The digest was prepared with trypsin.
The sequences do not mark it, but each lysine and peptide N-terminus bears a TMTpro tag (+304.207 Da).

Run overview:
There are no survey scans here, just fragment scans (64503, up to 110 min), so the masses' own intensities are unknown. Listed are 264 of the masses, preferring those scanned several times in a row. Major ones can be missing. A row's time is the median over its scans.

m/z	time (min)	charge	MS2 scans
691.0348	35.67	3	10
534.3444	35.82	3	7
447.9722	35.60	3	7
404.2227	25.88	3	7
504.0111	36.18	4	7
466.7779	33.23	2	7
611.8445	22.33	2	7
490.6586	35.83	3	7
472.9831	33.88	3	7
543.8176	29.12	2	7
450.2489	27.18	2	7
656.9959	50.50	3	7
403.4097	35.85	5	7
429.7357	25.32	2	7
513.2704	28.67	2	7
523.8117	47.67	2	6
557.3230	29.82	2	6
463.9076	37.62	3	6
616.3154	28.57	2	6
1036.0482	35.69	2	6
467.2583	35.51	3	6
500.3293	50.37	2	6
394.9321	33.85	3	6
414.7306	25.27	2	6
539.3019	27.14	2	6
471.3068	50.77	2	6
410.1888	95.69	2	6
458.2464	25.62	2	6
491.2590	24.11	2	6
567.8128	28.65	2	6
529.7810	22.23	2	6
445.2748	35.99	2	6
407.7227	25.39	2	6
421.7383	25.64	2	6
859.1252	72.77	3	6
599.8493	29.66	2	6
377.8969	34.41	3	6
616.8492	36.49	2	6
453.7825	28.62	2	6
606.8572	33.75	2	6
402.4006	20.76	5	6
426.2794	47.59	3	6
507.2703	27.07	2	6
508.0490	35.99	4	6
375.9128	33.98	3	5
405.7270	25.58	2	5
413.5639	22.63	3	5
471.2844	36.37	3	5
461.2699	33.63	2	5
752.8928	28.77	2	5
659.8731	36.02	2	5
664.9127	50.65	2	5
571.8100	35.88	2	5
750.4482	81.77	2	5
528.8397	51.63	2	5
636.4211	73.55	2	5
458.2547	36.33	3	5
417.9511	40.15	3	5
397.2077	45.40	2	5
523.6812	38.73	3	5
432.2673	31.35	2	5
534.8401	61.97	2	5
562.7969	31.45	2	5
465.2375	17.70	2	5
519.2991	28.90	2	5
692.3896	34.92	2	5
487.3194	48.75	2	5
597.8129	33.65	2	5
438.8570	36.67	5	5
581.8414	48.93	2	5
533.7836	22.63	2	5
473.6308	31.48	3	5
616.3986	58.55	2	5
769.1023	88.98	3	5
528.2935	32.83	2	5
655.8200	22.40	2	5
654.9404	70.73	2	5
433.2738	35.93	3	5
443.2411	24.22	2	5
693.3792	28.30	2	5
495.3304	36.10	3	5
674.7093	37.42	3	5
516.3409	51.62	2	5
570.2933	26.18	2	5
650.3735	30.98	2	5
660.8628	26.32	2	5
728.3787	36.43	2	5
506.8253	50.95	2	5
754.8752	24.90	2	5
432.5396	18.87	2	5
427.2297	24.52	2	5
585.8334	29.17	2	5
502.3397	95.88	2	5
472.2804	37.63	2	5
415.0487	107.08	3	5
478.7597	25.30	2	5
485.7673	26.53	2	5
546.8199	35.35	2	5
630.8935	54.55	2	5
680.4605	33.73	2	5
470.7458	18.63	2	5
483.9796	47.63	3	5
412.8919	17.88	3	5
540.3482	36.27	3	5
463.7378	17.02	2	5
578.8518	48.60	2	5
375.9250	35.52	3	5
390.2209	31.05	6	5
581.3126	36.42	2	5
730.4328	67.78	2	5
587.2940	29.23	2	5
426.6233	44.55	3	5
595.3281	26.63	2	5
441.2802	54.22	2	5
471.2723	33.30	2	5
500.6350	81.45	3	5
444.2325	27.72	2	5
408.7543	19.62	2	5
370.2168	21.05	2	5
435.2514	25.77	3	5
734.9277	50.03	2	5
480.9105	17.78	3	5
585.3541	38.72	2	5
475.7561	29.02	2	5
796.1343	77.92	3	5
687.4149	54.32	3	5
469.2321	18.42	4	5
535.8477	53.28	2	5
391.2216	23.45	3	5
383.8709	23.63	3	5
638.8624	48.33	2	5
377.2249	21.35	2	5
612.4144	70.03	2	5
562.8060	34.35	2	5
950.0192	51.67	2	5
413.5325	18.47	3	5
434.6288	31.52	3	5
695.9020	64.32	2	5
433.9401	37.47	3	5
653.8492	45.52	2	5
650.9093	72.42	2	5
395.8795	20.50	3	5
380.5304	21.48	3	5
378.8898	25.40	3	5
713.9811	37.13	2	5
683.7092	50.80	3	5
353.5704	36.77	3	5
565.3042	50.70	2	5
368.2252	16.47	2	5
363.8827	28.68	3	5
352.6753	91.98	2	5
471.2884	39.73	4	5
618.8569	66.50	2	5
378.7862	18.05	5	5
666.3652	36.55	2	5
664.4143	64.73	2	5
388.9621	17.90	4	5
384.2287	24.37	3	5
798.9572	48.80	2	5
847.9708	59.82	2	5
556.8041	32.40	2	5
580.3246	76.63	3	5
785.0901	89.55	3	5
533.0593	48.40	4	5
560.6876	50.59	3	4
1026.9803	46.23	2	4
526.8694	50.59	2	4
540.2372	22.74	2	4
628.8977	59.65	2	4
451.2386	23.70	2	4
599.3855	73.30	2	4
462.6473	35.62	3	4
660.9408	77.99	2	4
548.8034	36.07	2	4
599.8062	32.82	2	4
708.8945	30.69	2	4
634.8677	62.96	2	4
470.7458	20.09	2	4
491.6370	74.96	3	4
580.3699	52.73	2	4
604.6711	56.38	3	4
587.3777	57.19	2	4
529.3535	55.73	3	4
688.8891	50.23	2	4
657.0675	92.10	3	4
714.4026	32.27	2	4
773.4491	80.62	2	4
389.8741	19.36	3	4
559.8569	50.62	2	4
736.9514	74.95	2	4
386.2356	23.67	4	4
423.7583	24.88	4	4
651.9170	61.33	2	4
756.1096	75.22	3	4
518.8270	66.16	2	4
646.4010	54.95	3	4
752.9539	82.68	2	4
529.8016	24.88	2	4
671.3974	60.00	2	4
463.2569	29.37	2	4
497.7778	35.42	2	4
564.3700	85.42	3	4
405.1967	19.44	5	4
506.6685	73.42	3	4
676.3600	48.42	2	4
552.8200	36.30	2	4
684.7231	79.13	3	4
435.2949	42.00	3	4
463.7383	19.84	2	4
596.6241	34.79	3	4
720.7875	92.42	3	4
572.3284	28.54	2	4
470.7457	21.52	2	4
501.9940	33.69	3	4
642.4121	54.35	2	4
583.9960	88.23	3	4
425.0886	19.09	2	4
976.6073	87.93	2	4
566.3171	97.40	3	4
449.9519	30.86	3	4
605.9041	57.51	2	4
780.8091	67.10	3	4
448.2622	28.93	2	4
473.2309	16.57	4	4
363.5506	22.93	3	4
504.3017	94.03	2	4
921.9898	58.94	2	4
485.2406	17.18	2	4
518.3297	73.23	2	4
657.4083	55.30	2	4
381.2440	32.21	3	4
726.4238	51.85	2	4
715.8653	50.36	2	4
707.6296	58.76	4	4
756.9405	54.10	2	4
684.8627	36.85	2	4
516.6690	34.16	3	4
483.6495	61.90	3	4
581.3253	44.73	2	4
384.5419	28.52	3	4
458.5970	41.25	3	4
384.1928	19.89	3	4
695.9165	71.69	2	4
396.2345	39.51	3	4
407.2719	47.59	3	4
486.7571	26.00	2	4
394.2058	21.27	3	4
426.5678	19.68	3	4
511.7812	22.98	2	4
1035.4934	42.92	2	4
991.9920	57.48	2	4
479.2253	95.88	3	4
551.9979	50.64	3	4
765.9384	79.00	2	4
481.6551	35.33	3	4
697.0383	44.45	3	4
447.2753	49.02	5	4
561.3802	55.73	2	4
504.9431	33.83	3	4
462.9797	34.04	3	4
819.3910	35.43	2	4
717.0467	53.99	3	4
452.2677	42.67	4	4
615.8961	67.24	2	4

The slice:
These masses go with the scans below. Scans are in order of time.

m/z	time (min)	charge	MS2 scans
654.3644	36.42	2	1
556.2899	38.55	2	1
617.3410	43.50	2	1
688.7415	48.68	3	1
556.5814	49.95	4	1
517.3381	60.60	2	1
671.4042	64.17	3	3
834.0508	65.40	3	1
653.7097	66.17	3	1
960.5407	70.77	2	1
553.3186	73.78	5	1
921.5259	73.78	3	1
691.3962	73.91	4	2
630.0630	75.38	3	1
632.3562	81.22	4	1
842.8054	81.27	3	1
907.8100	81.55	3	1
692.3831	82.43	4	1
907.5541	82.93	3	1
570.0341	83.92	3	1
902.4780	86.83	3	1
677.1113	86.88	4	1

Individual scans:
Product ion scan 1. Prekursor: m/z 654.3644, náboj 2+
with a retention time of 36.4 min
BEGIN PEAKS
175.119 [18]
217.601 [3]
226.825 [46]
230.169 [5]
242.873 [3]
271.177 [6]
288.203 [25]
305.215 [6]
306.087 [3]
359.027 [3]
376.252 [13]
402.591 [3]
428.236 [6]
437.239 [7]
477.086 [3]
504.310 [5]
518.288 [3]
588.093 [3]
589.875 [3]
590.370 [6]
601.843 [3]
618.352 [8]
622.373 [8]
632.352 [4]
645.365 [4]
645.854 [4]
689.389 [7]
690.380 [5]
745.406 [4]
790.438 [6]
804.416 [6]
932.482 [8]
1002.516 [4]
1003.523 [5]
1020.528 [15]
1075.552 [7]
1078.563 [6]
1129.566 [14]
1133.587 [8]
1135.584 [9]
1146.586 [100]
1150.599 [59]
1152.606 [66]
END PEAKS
Fragment ions:
y1	175.119
y2-17	271.177
y2	288.203
cleaved tag	305.215
b1	376.252
b2	504.310
y4	518.288
b3	618.352
prec-18(2+)	645.365
prec-17(2+)	645.854
b4	689.389
y6	690.380
b5	790.438
y7	804.416
y8	932.482
b7-18	1002.516
b7-18 M+1	1003.523
b7	1020.528
Peptide: AQNATTELR
Estimated confidence: very high, 99%

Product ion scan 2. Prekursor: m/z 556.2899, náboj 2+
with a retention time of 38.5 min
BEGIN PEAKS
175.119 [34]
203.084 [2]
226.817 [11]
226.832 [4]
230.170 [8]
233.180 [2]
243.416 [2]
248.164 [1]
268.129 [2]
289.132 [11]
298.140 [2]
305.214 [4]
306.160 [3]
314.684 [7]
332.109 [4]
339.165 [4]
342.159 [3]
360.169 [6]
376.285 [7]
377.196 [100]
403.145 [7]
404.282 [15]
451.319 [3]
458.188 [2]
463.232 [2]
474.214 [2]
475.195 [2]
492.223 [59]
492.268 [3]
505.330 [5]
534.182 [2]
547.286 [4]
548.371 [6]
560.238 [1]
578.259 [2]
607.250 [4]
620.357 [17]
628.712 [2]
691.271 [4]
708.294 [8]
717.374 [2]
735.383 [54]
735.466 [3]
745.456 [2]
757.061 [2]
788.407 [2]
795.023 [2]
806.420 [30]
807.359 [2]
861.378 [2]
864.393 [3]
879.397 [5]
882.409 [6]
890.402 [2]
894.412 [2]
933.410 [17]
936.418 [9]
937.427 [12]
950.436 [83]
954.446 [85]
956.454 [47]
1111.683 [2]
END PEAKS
Fragment ions:
y1	175.119
AM internal	203.084
y2-17	289.132
cleaved tag	305.214
y2	306.160
TDD internal	332.109
y3-17	360.169
a1	376.285
y3	377.196
TDDA internal	403.145
b1	404.282
y4-18	474.214
y4-17	475.195
y4	492.223
b2	505.330
prec-18(2+)	547.286
y5	607.250
b3	620.357
y6-17	691.271
y6	708.294
b4-18	717.374
b4	735.383
b5-18	788.407
b5	806.420
Peptide: VTDDAMR
Estimated confidence: very high, 99%

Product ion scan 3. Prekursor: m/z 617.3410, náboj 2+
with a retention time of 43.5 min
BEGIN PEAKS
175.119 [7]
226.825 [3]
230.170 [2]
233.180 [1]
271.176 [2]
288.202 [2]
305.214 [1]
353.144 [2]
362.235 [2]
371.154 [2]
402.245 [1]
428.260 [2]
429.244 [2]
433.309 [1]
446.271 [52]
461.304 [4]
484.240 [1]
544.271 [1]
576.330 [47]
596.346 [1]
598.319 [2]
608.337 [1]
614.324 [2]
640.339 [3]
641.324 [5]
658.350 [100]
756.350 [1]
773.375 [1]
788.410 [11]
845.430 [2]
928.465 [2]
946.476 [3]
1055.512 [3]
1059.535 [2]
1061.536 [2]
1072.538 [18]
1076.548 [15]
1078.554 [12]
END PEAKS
Fragment ions:
y1	175.119
y2-17	271.176
y2	288.202
cleaved tag	305.214
b1	362.235
PDGT internal	371.154
y4-18	428.260
y4-17	429.244
a2	433.309
y4	446.271
b2	461.304
PDGTL internal	484.240
y5-17	544.271
b3	576.330
prec-18(2+)	608.337
y6-18	640.339
y6-17	641.324
y6	658.350
y7-17	756.350
y7	773.375
b5	788.410
b6	845.430
b7-18	928.465
b7	946.476
Peptide: GVDPDGTLR
Estimated confidence: very high, 99%

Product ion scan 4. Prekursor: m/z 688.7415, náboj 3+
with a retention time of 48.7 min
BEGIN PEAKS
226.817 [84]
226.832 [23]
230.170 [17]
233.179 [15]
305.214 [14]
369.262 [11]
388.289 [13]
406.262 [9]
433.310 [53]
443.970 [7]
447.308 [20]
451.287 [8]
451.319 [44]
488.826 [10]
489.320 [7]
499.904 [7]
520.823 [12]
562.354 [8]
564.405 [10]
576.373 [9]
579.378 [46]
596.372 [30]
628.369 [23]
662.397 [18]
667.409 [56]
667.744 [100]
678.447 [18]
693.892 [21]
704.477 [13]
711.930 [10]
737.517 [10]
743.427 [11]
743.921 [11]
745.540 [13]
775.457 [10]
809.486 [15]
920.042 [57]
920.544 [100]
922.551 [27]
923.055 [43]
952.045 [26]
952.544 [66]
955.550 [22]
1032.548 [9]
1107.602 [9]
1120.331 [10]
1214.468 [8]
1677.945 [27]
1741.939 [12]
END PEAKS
Fragment ions:
cleaved tag	305.214
b1(2+)	369.262
y1-18	433.310
b3(2+)	447.308
y1	451.319
b4(2+)	520.823
y2-17	562.354
y2	579.378
b6(2+)	628.369
prec-64(3+)	667.409
prec-64(3+) M+1	667.744
y3	678.447
b7(2+)	693.892
b1	737.517
b8(2+)	743.427
y4	809.486
Peptide: KGVM[Oxidation]TNMVQK
Estimated confidence: very high, 99%

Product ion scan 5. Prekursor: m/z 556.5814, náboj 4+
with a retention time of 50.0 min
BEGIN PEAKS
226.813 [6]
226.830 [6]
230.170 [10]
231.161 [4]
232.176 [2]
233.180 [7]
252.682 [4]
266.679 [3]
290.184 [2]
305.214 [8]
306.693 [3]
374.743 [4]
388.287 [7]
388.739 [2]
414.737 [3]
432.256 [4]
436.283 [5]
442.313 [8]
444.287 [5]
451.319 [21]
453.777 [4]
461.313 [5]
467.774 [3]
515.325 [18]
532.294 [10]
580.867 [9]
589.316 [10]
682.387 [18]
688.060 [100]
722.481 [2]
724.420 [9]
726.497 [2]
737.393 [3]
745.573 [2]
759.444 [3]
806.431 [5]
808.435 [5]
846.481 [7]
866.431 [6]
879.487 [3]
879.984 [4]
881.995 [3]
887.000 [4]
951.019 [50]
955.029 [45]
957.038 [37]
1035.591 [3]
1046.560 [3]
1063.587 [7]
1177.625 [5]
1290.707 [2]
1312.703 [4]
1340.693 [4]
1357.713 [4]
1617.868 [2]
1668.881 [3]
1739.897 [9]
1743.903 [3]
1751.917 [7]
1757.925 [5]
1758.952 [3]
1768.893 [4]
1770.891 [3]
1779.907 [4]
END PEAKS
Fragment ions:
b1(2+)	231.161
b2(2+)	266.679
cleaved tag	305.214
b3-17(2+)	306.693
b4(2+)	388.739
b5(2+)	432.256
y2(2+)	442.313
y1	451.319
b1	461.313
b6(2+)	467.774
b2-17	515.325
b7(2+)	532.294
y4(2+)	580.867
b8(2+)	589.316
y7(2+)	724.420
b4-17	759.444
y9(2+)	846.481
y10(2+)	881.995
b10(2+)	887.000
a7	1035.591
b7-17	1046.560
b7	1063.587
b8	1177.625
b9	1340.693
Peptide: RAPFSAENYKK
Estimated confidence: very high, 99%

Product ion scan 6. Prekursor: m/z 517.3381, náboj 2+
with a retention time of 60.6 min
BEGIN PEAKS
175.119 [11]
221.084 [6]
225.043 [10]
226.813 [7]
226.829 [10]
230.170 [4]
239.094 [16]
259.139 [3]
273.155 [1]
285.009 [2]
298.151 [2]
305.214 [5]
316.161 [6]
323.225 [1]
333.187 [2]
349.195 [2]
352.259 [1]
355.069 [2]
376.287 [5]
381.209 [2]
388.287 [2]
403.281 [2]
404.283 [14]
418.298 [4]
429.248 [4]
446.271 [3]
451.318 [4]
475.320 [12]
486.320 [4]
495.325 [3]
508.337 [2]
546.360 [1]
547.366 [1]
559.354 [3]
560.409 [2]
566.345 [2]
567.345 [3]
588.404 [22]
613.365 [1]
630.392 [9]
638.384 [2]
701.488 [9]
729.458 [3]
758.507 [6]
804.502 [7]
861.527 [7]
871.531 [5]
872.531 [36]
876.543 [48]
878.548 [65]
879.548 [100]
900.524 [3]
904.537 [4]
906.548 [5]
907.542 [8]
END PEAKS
Fragment ions:
y1	175.119
y2-17	259.139
cleaved tag	305.214
y3-17	316.161
y3	333.187
a1	376.287
b1	404.283
y4-17	429.248
y4	446.271
b2	475.320
prec-18(2+)	508.337
y5	559.354
a3	560.409
b3	588.404
y6-17	613.365
y6	630.392
b4	701.488
b5	758.507
Peptide: VALLGTR
Estimated confidence: very high, 99%

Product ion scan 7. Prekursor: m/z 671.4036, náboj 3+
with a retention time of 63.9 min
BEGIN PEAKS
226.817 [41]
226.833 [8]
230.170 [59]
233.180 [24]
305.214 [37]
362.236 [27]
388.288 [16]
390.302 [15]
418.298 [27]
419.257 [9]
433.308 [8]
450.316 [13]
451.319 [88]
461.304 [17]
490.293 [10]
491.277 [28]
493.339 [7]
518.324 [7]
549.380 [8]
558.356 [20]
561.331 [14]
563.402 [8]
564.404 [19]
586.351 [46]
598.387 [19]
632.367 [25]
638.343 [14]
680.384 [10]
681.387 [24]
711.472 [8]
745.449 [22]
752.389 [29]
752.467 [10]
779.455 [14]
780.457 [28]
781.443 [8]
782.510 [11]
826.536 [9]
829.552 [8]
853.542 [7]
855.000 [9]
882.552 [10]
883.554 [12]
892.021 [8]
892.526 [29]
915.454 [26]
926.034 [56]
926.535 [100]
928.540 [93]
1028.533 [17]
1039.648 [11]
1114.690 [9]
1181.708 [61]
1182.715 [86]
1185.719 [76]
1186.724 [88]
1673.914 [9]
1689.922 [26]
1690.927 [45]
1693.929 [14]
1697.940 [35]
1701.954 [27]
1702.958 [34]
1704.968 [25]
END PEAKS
Fragment ions:
cleaved tag	305.214
b1	362.236
y1-18	433.308
y1	451.319
b2	491.277
y4(2+)	549.380
b3	638.343
b4	752.389
y7-18(2+)	752.467
b8(2+)	781.443
b5	915.454
b6	1028.533
Peptide: GEFNYLTKK
Estimated confidence: high, 90%

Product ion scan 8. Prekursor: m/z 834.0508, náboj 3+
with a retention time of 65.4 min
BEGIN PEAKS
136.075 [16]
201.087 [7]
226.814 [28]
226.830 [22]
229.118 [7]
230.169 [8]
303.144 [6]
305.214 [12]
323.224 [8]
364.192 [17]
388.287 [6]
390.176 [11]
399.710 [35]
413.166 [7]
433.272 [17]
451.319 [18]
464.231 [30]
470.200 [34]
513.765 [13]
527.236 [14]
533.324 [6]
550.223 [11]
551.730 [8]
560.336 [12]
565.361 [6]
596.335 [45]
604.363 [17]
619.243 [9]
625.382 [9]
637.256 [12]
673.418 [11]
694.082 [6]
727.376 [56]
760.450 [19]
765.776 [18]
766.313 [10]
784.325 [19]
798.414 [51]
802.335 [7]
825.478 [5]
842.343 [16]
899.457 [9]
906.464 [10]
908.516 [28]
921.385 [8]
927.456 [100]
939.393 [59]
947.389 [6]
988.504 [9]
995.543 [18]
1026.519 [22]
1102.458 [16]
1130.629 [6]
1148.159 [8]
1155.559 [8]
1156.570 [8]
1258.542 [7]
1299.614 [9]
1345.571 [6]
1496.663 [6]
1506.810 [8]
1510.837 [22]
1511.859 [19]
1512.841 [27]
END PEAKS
Fragment ions:
imm Y	136.075
AE internal	201.087
EV internal	229.118
y2	303.144
cleaved tag	305.214
y3	390.176
PGEE internal	413.166
b1	433.272
y8(2+)	470.200
y4	527.236
PGEEH internal	550.223
y9(2+)	551.730
b2	596.335
PGEEHS internal	637.256
b3	727.376
b4	798.414
y7	842.343
a5	899.457
y8-18	921.385
b5	927.456
y8	939.393
b6	1026.519
y9	1102.458
b7	1155.559
b7 M+1	1156.570
y11	1258.542
b9	1299.614
y12	1345.571
Peptide: QYMAEVESGVYPGEEHSFH
Estimated confidence: very high, 99%

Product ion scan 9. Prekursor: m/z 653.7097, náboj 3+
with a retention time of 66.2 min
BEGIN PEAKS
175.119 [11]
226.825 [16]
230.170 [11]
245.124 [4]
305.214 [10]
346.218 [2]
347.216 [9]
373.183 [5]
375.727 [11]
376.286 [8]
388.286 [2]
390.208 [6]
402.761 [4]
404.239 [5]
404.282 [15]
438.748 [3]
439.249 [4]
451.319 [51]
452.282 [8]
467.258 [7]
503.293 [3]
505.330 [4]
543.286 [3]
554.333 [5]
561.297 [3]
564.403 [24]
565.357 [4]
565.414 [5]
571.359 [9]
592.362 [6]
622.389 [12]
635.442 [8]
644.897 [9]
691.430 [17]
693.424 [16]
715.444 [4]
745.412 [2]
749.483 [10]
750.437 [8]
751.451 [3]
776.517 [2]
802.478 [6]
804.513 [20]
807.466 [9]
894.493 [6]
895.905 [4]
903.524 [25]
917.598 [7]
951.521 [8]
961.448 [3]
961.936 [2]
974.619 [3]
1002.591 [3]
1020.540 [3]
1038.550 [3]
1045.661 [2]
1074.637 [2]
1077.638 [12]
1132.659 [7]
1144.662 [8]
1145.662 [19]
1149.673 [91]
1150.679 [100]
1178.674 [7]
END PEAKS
Fragment ions:
cleaved tag	305.214
y1	451.319
b1	452.282
y2	564.403
b3	622.389
y3	635.442
b4	693.424
y14-18(2+)	745.412
y4	749.483
b6	807.466
b7	894.493
b8	951.521
b9-18	1020.540
b9	1038.550
Peptide: FLGAGGSGSTANAIK
Estimated confidence: very high, 99%
Likely interfering peptide: VTSVLIGASR, charge 2, m/z 653.90; its peaks: y1 175.119, y4 390.208, y5 503.293, b2 505.330, b3 592.362, b4 691.430, y7 715.444, y8 802.478, b5 804.513, y9 903.524, b6 917.598, b7 974.619, b8 1045.661

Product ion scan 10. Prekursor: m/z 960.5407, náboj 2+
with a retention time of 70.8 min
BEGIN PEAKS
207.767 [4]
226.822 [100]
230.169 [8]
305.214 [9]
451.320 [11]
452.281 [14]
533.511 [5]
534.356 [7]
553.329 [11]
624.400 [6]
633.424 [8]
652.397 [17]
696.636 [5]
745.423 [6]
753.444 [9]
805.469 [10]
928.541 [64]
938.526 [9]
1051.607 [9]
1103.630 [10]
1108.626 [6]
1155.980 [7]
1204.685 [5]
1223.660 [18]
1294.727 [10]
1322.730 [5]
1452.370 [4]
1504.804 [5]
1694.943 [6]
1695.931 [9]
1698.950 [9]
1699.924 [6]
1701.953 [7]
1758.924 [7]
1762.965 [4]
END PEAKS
Fragment ions:
cleaved tag	305.214
y1	451.320
b1	452.281
y2-64	534.356
b2	553.329
a3	624.400
y3-64	633.424
b3	652.397
b4	753.444
y5-64	805.469
prec-64(2+)	928.541
b6	938.526
b7	1051.607
y8-64	1103.630
b8	1108.626
y9-64	1204.685
b9	1223.660
a10	1294.727
b10	1322.730
Peptide: FTVTGQLGDVM[Oxidation]K
Estimated confidence: very high, 99%

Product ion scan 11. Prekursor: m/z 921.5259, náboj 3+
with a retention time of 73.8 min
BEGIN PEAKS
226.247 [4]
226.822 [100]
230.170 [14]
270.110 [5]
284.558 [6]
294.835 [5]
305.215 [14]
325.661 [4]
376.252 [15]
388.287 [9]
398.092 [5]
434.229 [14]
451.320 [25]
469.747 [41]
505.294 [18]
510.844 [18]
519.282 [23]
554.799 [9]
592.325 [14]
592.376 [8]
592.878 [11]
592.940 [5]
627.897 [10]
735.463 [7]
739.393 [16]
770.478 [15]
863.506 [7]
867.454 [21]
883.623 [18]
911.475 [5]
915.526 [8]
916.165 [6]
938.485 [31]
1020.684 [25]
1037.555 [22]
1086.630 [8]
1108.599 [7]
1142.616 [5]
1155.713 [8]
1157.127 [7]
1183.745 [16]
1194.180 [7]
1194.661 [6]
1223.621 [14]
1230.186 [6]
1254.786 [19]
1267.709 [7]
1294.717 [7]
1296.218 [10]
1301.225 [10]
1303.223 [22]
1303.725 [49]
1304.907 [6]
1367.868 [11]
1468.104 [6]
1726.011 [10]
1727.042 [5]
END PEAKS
Fragment ions:
cleaved tag	305.215
b1	376.252
y1	451.320
b2	505.294
y3(2+)	510.844
b3	592.325
y4(2+)	592.376
y4(2+) M+1	592.878
y5(2+)	627.897
b4	739.393
y8(2+)	770.478
y10(2+)	863.506
b5	867.454
y2	883.623
prec-18(3+)	915.526
b6	938.485
y3	1020.684
b7	1037.555
b8	1108.599
y4	1183.745
y16(2+)	1194.180
b9	1223.621
y5	1254.786
y6	1367.868
y10	1726.011
Peptide: AESFQAVADATLAYHKK
Estimated confidence: very high, 99%

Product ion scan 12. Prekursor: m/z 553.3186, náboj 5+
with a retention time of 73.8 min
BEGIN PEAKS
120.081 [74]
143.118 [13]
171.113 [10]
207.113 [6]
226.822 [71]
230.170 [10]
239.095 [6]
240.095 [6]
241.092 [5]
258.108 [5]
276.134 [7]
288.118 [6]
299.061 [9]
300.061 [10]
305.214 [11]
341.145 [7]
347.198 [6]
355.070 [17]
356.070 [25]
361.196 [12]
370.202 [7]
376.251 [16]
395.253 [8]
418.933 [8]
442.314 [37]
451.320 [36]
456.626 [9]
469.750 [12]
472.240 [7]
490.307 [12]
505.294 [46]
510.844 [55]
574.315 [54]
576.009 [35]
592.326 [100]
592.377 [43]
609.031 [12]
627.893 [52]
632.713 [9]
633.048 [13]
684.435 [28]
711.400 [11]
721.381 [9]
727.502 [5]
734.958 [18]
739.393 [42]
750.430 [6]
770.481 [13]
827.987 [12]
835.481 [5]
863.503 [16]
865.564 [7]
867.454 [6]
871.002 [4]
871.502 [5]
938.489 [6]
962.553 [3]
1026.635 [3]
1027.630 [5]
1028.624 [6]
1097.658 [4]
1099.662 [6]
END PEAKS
Same neutral mass as scan 11, in a different charge state and at about the same time. Shared peaks include scan 11's b5, b6, y1, y3(2+), y4(2+), y5(2+), y8(2+) and y10(2+).
Fragment ions:
imm F	120.081
AV-28 internal	143.118
AV internal	171.113
ADA internal	258.108
FQ internal	276.134
DAT internal	288.118
cleaved tag	305.214
b1	376.251
y4(3+)	395.253
y5(3+)	418.933
y2(2+)	442.314
y1	451.320
y6(3+)	456.626
y7(3+)	490.307
b2	505.294
y3(2+)	510.844
b3-18	574.315
y10(3+)	576.009
b3	592.326
y4(2+)	592.377
y11(3+)	609.031
y5(2+)	627.893
y12(3+)	632.713
y12(3+) M+1	633.048
y6(2+)	684.435
a4	711.400
b4-18	721.381
y7(2+)	734.958
b4	739.393
y8(2+)	770.481
y9(2+)	827.987
y10(2+)	863.503
b5	867.454
b6	938.489
Peptide: AESFQAVADATLAYHKK
Estimated confidence: very high, 99%

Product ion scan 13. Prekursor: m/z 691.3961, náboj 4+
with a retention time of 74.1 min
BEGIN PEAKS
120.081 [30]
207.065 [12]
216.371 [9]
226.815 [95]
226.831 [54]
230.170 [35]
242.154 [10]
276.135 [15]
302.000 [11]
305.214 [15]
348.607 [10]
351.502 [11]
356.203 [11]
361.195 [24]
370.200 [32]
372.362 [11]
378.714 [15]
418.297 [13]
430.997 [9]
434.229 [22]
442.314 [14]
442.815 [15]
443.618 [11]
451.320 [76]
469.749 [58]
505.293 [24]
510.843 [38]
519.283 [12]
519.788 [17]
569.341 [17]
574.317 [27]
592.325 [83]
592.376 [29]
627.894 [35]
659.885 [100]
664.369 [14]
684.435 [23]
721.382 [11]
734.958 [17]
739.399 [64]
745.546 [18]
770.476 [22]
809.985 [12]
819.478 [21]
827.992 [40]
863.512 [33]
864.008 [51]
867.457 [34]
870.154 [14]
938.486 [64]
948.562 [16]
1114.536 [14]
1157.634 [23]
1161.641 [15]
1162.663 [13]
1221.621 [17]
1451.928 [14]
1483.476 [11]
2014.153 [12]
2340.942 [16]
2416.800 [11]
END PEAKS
Same neutral mass as scan 11, at another charge and at about the same time. The peaks in common include that scan's b5, b6, y1, y3(2+), y4(2+), y5(2+), y8(2+) and y10(2+).
Fragment ions:
imm F	120.081
FQ internal	276.135
cleaved tag	305.214
y2(2+)	442.314
y2(2+) M+1	442.815
y1	451.320
b2	505.293
y3(2+)	510.843
b3-18	574.317
b3	592.325
y4(2+)	592.376
y5(2+)	627.894
y6(2+)	684.435
b4-18	721.382
y7(2+)	734.958
b4	739.399
y8(2+)	770.476
y9-17(2+)	819.478
y9(2+)	827.992
y10(2+)	863.512
y10(2+) M+1	864.008
b5	867.457
b6	938.486
y12(2+)	948.562
Peptide: AESFQAVADATLAYHKK
Estimated confidence: very high, 99%

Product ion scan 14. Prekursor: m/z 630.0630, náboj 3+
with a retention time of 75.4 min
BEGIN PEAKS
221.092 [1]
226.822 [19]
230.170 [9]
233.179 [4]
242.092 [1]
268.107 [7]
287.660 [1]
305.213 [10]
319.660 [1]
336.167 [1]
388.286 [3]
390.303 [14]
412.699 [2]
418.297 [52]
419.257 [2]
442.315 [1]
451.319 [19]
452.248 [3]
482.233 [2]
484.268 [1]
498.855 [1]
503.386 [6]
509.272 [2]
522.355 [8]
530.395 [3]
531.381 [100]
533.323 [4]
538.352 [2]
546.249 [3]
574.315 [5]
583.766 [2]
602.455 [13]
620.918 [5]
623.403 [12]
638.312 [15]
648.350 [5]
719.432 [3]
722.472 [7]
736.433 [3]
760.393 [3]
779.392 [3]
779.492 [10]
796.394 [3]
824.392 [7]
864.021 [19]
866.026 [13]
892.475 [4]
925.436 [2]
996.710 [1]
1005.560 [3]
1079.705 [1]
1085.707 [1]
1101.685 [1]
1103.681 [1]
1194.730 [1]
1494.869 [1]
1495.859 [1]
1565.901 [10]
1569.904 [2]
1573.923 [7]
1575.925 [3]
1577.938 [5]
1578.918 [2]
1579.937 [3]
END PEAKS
Fragment ions:
cleaved tag	305.213
a1	390.303
b1	418.297
y2(2+)	442.315
y1	451.319
y3(2+)	498.855
b2	533.323
y5(2+)	620.918
b3	648.350
b7(2+)	719.432
b4	779.392
b5	892.475
y3	996.710
b6	1005.560
Peptide: LDDMLLKK
Estimated confidence: very high, 99%
Likely interfering peptide: M[Oxidation]GEWTWGVTAK, charge 3, m/z 630.67; its peaks: b2 509.272, y2 522.355, y3 623.403, b3 638.312, y4 722.472, y5 779.492, b4 824.392, b5 925.436

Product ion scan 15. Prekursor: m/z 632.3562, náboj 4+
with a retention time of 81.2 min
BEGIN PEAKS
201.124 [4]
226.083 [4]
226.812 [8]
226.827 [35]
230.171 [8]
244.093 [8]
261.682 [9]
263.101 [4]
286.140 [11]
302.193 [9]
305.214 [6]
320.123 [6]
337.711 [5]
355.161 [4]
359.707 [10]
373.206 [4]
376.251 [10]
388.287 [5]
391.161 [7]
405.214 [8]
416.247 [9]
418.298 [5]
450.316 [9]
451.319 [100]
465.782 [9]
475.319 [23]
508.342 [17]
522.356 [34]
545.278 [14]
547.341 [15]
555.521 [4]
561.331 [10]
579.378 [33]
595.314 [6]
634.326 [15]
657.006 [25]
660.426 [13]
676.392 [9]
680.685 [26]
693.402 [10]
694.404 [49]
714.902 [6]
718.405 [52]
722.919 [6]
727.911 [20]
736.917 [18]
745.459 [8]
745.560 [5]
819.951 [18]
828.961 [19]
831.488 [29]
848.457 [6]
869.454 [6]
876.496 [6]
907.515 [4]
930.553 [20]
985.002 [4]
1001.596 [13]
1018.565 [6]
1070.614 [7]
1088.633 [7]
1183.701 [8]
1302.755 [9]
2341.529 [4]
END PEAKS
Fragment ions:
SL internal	201.124
QD internal	244.093
y2(2+)	261.682
TSP internal	286.140
cleaved tag	305.214
b1	376.251
y1	451.319
b2	475.319
y2	522.356
y3	579.378
y4-17	676.392
b4	718.405
b5	831.488
y14(2+)	848.457
b6	930.553
b7	1001.596
b8-18	1070.614
b8	1088.633
b9-18	1183.701
Peptide: AVQDLVASLM[Oxidation]TSPSINGAK
Estimated confidence: very high, 99%

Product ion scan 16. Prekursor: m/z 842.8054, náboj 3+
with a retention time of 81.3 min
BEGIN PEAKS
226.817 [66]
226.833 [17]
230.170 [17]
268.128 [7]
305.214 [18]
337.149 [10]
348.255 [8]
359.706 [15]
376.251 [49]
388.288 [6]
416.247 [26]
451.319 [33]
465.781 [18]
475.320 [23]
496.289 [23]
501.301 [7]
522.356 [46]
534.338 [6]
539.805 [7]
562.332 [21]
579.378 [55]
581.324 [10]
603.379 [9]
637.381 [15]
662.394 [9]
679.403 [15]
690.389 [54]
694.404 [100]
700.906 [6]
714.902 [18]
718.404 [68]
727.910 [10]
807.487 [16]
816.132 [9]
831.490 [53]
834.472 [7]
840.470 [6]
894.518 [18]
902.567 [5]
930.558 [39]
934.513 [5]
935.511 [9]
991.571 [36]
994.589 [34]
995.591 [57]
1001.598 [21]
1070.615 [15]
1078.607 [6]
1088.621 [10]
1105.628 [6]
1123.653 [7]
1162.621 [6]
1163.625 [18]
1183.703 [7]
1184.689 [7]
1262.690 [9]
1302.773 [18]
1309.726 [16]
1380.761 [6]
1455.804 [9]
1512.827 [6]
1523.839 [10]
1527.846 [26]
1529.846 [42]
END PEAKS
Same neutral mass as scan 15, at another charge and at about the same time. Recurring here: that scan's b4, b5, b6, b7, b8, y1, y2 and y3.
Fragment ions:
cleaved tag	305.214
a1	348.255
b1	376.251
y1	451.319
b2	475.320
y2	522.356
y3	579.378
y9-17(2+)	581.324
b3	603.379
b4	718.404
b5	831.490
a6	902.567
b6	930.558
b7	1001.598
b8-18	1070.615
b8	1088.621
b9-18	1183.703
b9-17	1184.689
Peptide: AVQDLVASLM[Oxidation]TSPSINGAK
Estimated confidence: very high, 99%
Likely interfering peptide: AWQPFLDAK, charge 2, m/z 842.49; its peaks: b2 562.332, y3 637.381, b3 690.389, b5 934.513, y6 994.589, b7 1162.621

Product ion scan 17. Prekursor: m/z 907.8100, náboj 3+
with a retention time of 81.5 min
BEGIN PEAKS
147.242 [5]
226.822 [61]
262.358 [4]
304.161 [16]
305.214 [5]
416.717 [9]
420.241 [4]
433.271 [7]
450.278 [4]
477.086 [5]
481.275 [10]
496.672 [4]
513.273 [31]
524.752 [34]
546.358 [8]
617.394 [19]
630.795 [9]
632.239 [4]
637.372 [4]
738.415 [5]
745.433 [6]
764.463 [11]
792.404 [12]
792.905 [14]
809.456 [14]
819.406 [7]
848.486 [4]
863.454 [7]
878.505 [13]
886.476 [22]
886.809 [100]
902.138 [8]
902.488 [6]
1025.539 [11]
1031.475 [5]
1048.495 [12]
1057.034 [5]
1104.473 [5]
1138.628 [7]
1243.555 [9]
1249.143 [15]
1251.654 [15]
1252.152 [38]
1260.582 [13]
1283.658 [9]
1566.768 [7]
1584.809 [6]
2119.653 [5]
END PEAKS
Fragment ions:
y2	304.161
cleaved tag	305.214
y7(2+)	416.717
b1	433.271
y9(2+)	524.752
b2	546.358
b3	617.394
y11(2+)	630.795
b4	764.463
y14(2+)	792.404
y14(2+) M+1	792.905
b5	878.505
prec-64(3+)	886.476
prec-17(3+)	902.138
b6	1025.539
y9-17	1031.475
y9	1048.495
b7	1138.628
y11-17	1243.555
y11	1260.582
y14-17	1566.768
Peptide: QLAFNM[Oxidation]LPLLPDSEGSVREER
Estimated confidence: very high, 99%

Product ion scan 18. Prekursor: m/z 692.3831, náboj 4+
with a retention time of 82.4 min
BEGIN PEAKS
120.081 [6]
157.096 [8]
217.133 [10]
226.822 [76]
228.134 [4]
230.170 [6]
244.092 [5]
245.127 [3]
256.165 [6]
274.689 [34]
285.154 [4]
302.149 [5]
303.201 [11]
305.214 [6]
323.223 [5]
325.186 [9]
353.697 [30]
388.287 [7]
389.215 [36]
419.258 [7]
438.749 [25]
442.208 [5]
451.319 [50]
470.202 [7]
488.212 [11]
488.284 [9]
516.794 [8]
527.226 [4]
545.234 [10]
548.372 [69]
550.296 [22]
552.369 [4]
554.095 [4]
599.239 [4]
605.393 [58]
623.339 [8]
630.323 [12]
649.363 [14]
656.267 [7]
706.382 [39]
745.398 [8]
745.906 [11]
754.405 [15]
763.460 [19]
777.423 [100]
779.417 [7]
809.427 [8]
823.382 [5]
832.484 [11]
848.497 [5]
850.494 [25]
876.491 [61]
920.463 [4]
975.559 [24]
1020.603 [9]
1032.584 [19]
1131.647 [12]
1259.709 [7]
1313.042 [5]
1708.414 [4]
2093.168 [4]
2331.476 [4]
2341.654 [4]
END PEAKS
Fragment ions:
imm F	120.081
VG internal	157.096
PF-28 internal	217.133
VQ internal	228.134
GGE internal	244.092
PF internal	245.127
VVG internal	256.165
y2(2+)	274.689
GVQ internal	285.154
PFG internal	302.149
y3(2+)	303.201
cleaved tag	305.214
VQP internal	325.186
b1	419.258
y1	451.319
PFGGE internal	488.212
PFGGEG internal	545.234
y2	548.372
b2	550.296
y3	605.393
y11-18(2+)	623.339
b3	649.363
b4	706.382
y13-18(2+)	745.398
y13-18(2+) M+1	745.906
y13(2+)	754.405
y5	763.460
b5	777.423
y14-18(2+)	809.427
y6-18	832.484
a6	848.497
y6	850.494
b6	876.491
b7	975.559
y8	1020.603
b8	1032.584
b9	1131.647
b10	1259.709
Peptide: NMVGAVVGVQPFGGEGLSGTGPK
Estimated confidence: very high, 99%

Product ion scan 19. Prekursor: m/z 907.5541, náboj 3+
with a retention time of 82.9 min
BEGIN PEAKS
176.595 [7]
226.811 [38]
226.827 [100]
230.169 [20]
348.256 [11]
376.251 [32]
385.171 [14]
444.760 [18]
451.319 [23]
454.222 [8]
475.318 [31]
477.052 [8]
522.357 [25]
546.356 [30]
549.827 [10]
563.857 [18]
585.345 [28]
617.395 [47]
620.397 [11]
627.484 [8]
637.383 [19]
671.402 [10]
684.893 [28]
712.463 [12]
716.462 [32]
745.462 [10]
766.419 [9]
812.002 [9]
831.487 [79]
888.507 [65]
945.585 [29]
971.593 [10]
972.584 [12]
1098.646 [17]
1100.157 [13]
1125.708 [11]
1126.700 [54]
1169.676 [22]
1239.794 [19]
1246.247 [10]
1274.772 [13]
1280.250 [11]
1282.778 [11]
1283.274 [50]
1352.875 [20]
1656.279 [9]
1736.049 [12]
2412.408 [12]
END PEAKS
Fragment ions:
a1	348.256
b1	376.251
y1	451.319
b2	475.318
y2	522.357
b3	546.356
y5(2+)	563.857
b4	617.395
y6(2+)	620.397
y3	637.383
y8(2+)	712.463
b5	716.462
y10(2+)	812.002
b6	831.487
b7	888.507
y13(2+)	945.585
b9	1098.646
b17(2+)	1100.157
y5	1126.700
b10	1169.676
y6	1239.794
y7	1352.875
Peptide: AVAAVN[Deamidated]GPIAQALIGKDAK
Estimated confidence: low, 50%
Other contenders: AVAAVN[Deamidated]GPIAQAILGKDAK [low, 50%]

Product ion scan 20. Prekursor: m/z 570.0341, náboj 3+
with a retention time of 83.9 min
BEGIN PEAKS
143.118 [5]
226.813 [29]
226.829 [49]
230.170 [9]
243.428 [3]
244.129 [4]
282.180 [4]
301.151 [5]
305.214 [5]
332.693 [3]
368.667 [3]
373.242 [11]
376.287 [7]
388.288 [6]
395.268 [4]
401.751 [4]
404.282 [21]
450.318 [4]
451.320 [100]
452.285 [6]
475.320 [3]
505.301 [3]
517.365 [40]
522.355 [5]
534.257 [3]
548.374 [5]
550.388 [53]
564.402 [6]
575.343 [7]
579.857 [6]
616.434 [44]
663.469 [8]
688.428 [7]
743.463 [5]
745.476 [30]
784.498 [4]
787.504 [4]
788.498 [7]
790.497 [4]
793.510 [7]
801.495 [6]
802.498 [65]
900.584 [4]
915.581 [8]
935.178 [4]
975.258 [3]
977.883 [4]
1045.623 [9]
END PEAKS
Fragment ions: no ion series assigned
Peptide: none found

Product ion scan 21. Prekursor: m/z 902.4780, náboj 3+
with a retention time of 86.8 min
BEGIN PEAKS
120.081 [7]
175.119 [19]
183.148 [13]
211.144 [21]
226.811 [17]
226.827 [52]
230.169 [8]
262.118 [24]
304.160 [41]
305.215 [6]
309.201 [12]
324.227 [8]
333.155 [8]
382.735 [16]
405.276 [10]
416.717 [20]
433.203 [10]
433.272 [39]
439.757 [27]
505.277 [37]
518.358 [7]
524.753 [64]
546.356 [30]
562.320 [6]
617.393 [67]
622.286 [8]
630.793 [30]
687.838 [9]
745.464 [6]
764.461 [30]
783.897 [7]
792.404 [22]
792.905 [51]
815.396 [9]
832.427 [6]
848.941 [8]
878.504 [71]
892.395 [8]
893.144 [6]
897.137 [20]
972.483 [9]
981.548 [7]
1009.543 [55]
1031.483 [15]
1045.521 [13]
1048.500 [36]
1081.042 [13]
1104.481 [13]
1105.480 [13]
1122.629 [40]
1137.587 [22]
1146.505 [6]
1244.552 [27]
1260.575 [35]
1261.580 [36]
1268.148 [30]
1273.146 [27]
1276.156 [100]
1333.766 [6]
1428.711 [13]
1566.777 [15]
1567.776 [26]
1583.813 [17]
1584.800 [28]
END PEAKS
Against scan 17, this peptide measures about 16.00 Da lighter. Shared peaks include that scan's b5, y2, y7(2+), y9, y9(2+), y11, y11(2+) and y14(2+). Shifted by that mass: scan 17's b6 to 1009.543, b7 to 1122.629.
Fragment ions:
imm F	120.081
y1	175.119
LP-28 internal	183.148
LP internal	211.144
FN internal	262.118
y2	304.160
cleaved tag	305.215
LPL internal	324.227
AFN internal	333.155
a1	405.276
y7(2+)	416.717
y3	433.203
b1	433.272
a2	518.358
y9(2+)	524.753
b2	546.356
b3	617.393
y11-17(2+)	622.286
y11(2+)	630.793
b4	764.461
y14-17(2+)	783.897
y14(2+)	792.404
y7-17	815.396
y7	832.427
y15(2+)	848.941
b5	878.504
a6	981.548
b6	1009.543
y9-17	1031.483
y9	1048.500
b7	1122.629
y10-17	1146.505
y11	1260.575
y11 M+1	1261.580
y14-17	1566.777
y14-17 M+1	1567.776
y14	1583.813
Peptide: QLAFNMLPLLPDSEGSVREER
Estimated confidence: very high, 99%

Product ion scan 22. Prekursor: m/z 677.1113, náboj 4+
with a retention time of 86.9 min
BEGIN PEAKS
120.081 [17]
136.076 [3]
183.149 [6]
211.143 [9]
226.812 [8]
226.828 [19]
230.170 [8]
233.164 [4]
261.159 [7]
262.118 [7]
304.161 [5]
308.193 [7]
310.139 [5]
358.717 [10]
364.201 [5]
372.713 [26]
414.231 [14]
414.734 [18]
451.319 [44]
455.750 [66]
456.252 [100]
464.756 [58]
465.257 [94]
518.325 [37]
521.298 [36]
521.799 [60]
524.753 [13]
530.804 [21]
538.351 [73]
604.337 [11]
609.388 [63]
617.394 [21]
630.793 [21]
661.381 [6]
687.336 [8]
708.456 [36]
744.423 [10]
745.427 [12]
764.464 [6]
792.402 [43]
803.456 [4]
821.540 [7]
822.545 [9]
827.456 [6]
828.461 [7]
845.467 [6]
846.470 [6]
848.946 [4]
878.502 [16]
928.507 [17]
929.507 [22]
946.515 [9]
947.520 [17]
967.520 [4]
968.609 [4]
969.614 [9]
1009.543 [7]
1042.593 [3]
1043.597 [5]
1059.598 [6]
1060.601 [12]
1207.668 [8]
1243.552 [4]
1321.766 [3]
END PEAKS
The same neutral mass as scan 21, at another charge and at about the same time. Recurring here: that scan's b4, b5, b6, y2, y9(2+), y11(2+), y14(2+) and y15(2+).
Fragment ions:
imm F	120.081
y2	304.161
y9(2+)	524.753
b3	617.394
y11(2+)	630.793
y12(2+)	687.336
b4	764.464
y14(2+)	792.402
y15(2+)	848.946
b5	878.502
b6	1009.543
y11-17	1243.552
Peptide: QLAFNMLPLLPDSEGSVREER
Estimated confidence: high, 90%
Likely interfering peptide: VNPETTLFLVASK, charge 3, m/z 676.41; its peaks: y1 451.319, b2 518.325, y2 538.351, y3 609.388, y4 708.456, b4 744.423, y5 821.540, b5 845.467, b6 946.515, y6 968.609, b7 1059.598

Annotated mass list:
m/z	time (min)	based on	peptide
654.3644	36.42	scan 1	AQNATTELR
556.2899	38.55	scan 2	VTDDAMR
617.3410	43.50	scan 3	GVDPDGTLR
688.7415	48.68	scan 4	KGVM[Oxidation]TNMVQK
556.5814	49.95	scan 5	RAPFSAENYKK
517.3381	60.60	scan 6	VALLGTR
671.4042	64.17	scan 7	GEFNYLTKK
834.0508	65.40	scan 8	QYMAEVESGVYPGEEHSFH
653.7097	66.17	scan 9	FLGAGGSGSTANAIK
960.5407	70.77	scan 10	FTVTGQLGDVM[Oxidation]K
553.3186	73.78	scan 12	AESFQAVADATLAYHKK
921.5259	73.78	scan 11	AESFQAVADATLAYHKK
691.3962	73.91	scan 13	AESFQAVADATLAYHKK
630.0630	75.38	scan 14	LDDMLLKK
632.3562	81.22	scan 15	AVQDLVASLM[Oxidation]TSPSINGAK
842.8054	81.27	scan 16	AVQDLVASLM[Oxidation]TSPSINGAK
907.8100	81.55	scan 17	QLAFNM[Oxidation]LPLLPDSEGSVREER
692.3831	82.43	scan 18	NMVGAVVGVQPFGGEGLSGTGPK
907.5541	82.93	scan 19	AVAAVN[Deamidated]GPIAQALIGKDAK (I or L uncertain)
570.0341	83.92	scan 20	no label
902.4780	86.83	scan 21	QLAFNMLPLLPDSEGSVREER
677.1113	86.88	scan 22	QLAFNMLPLLPDSEGSVREER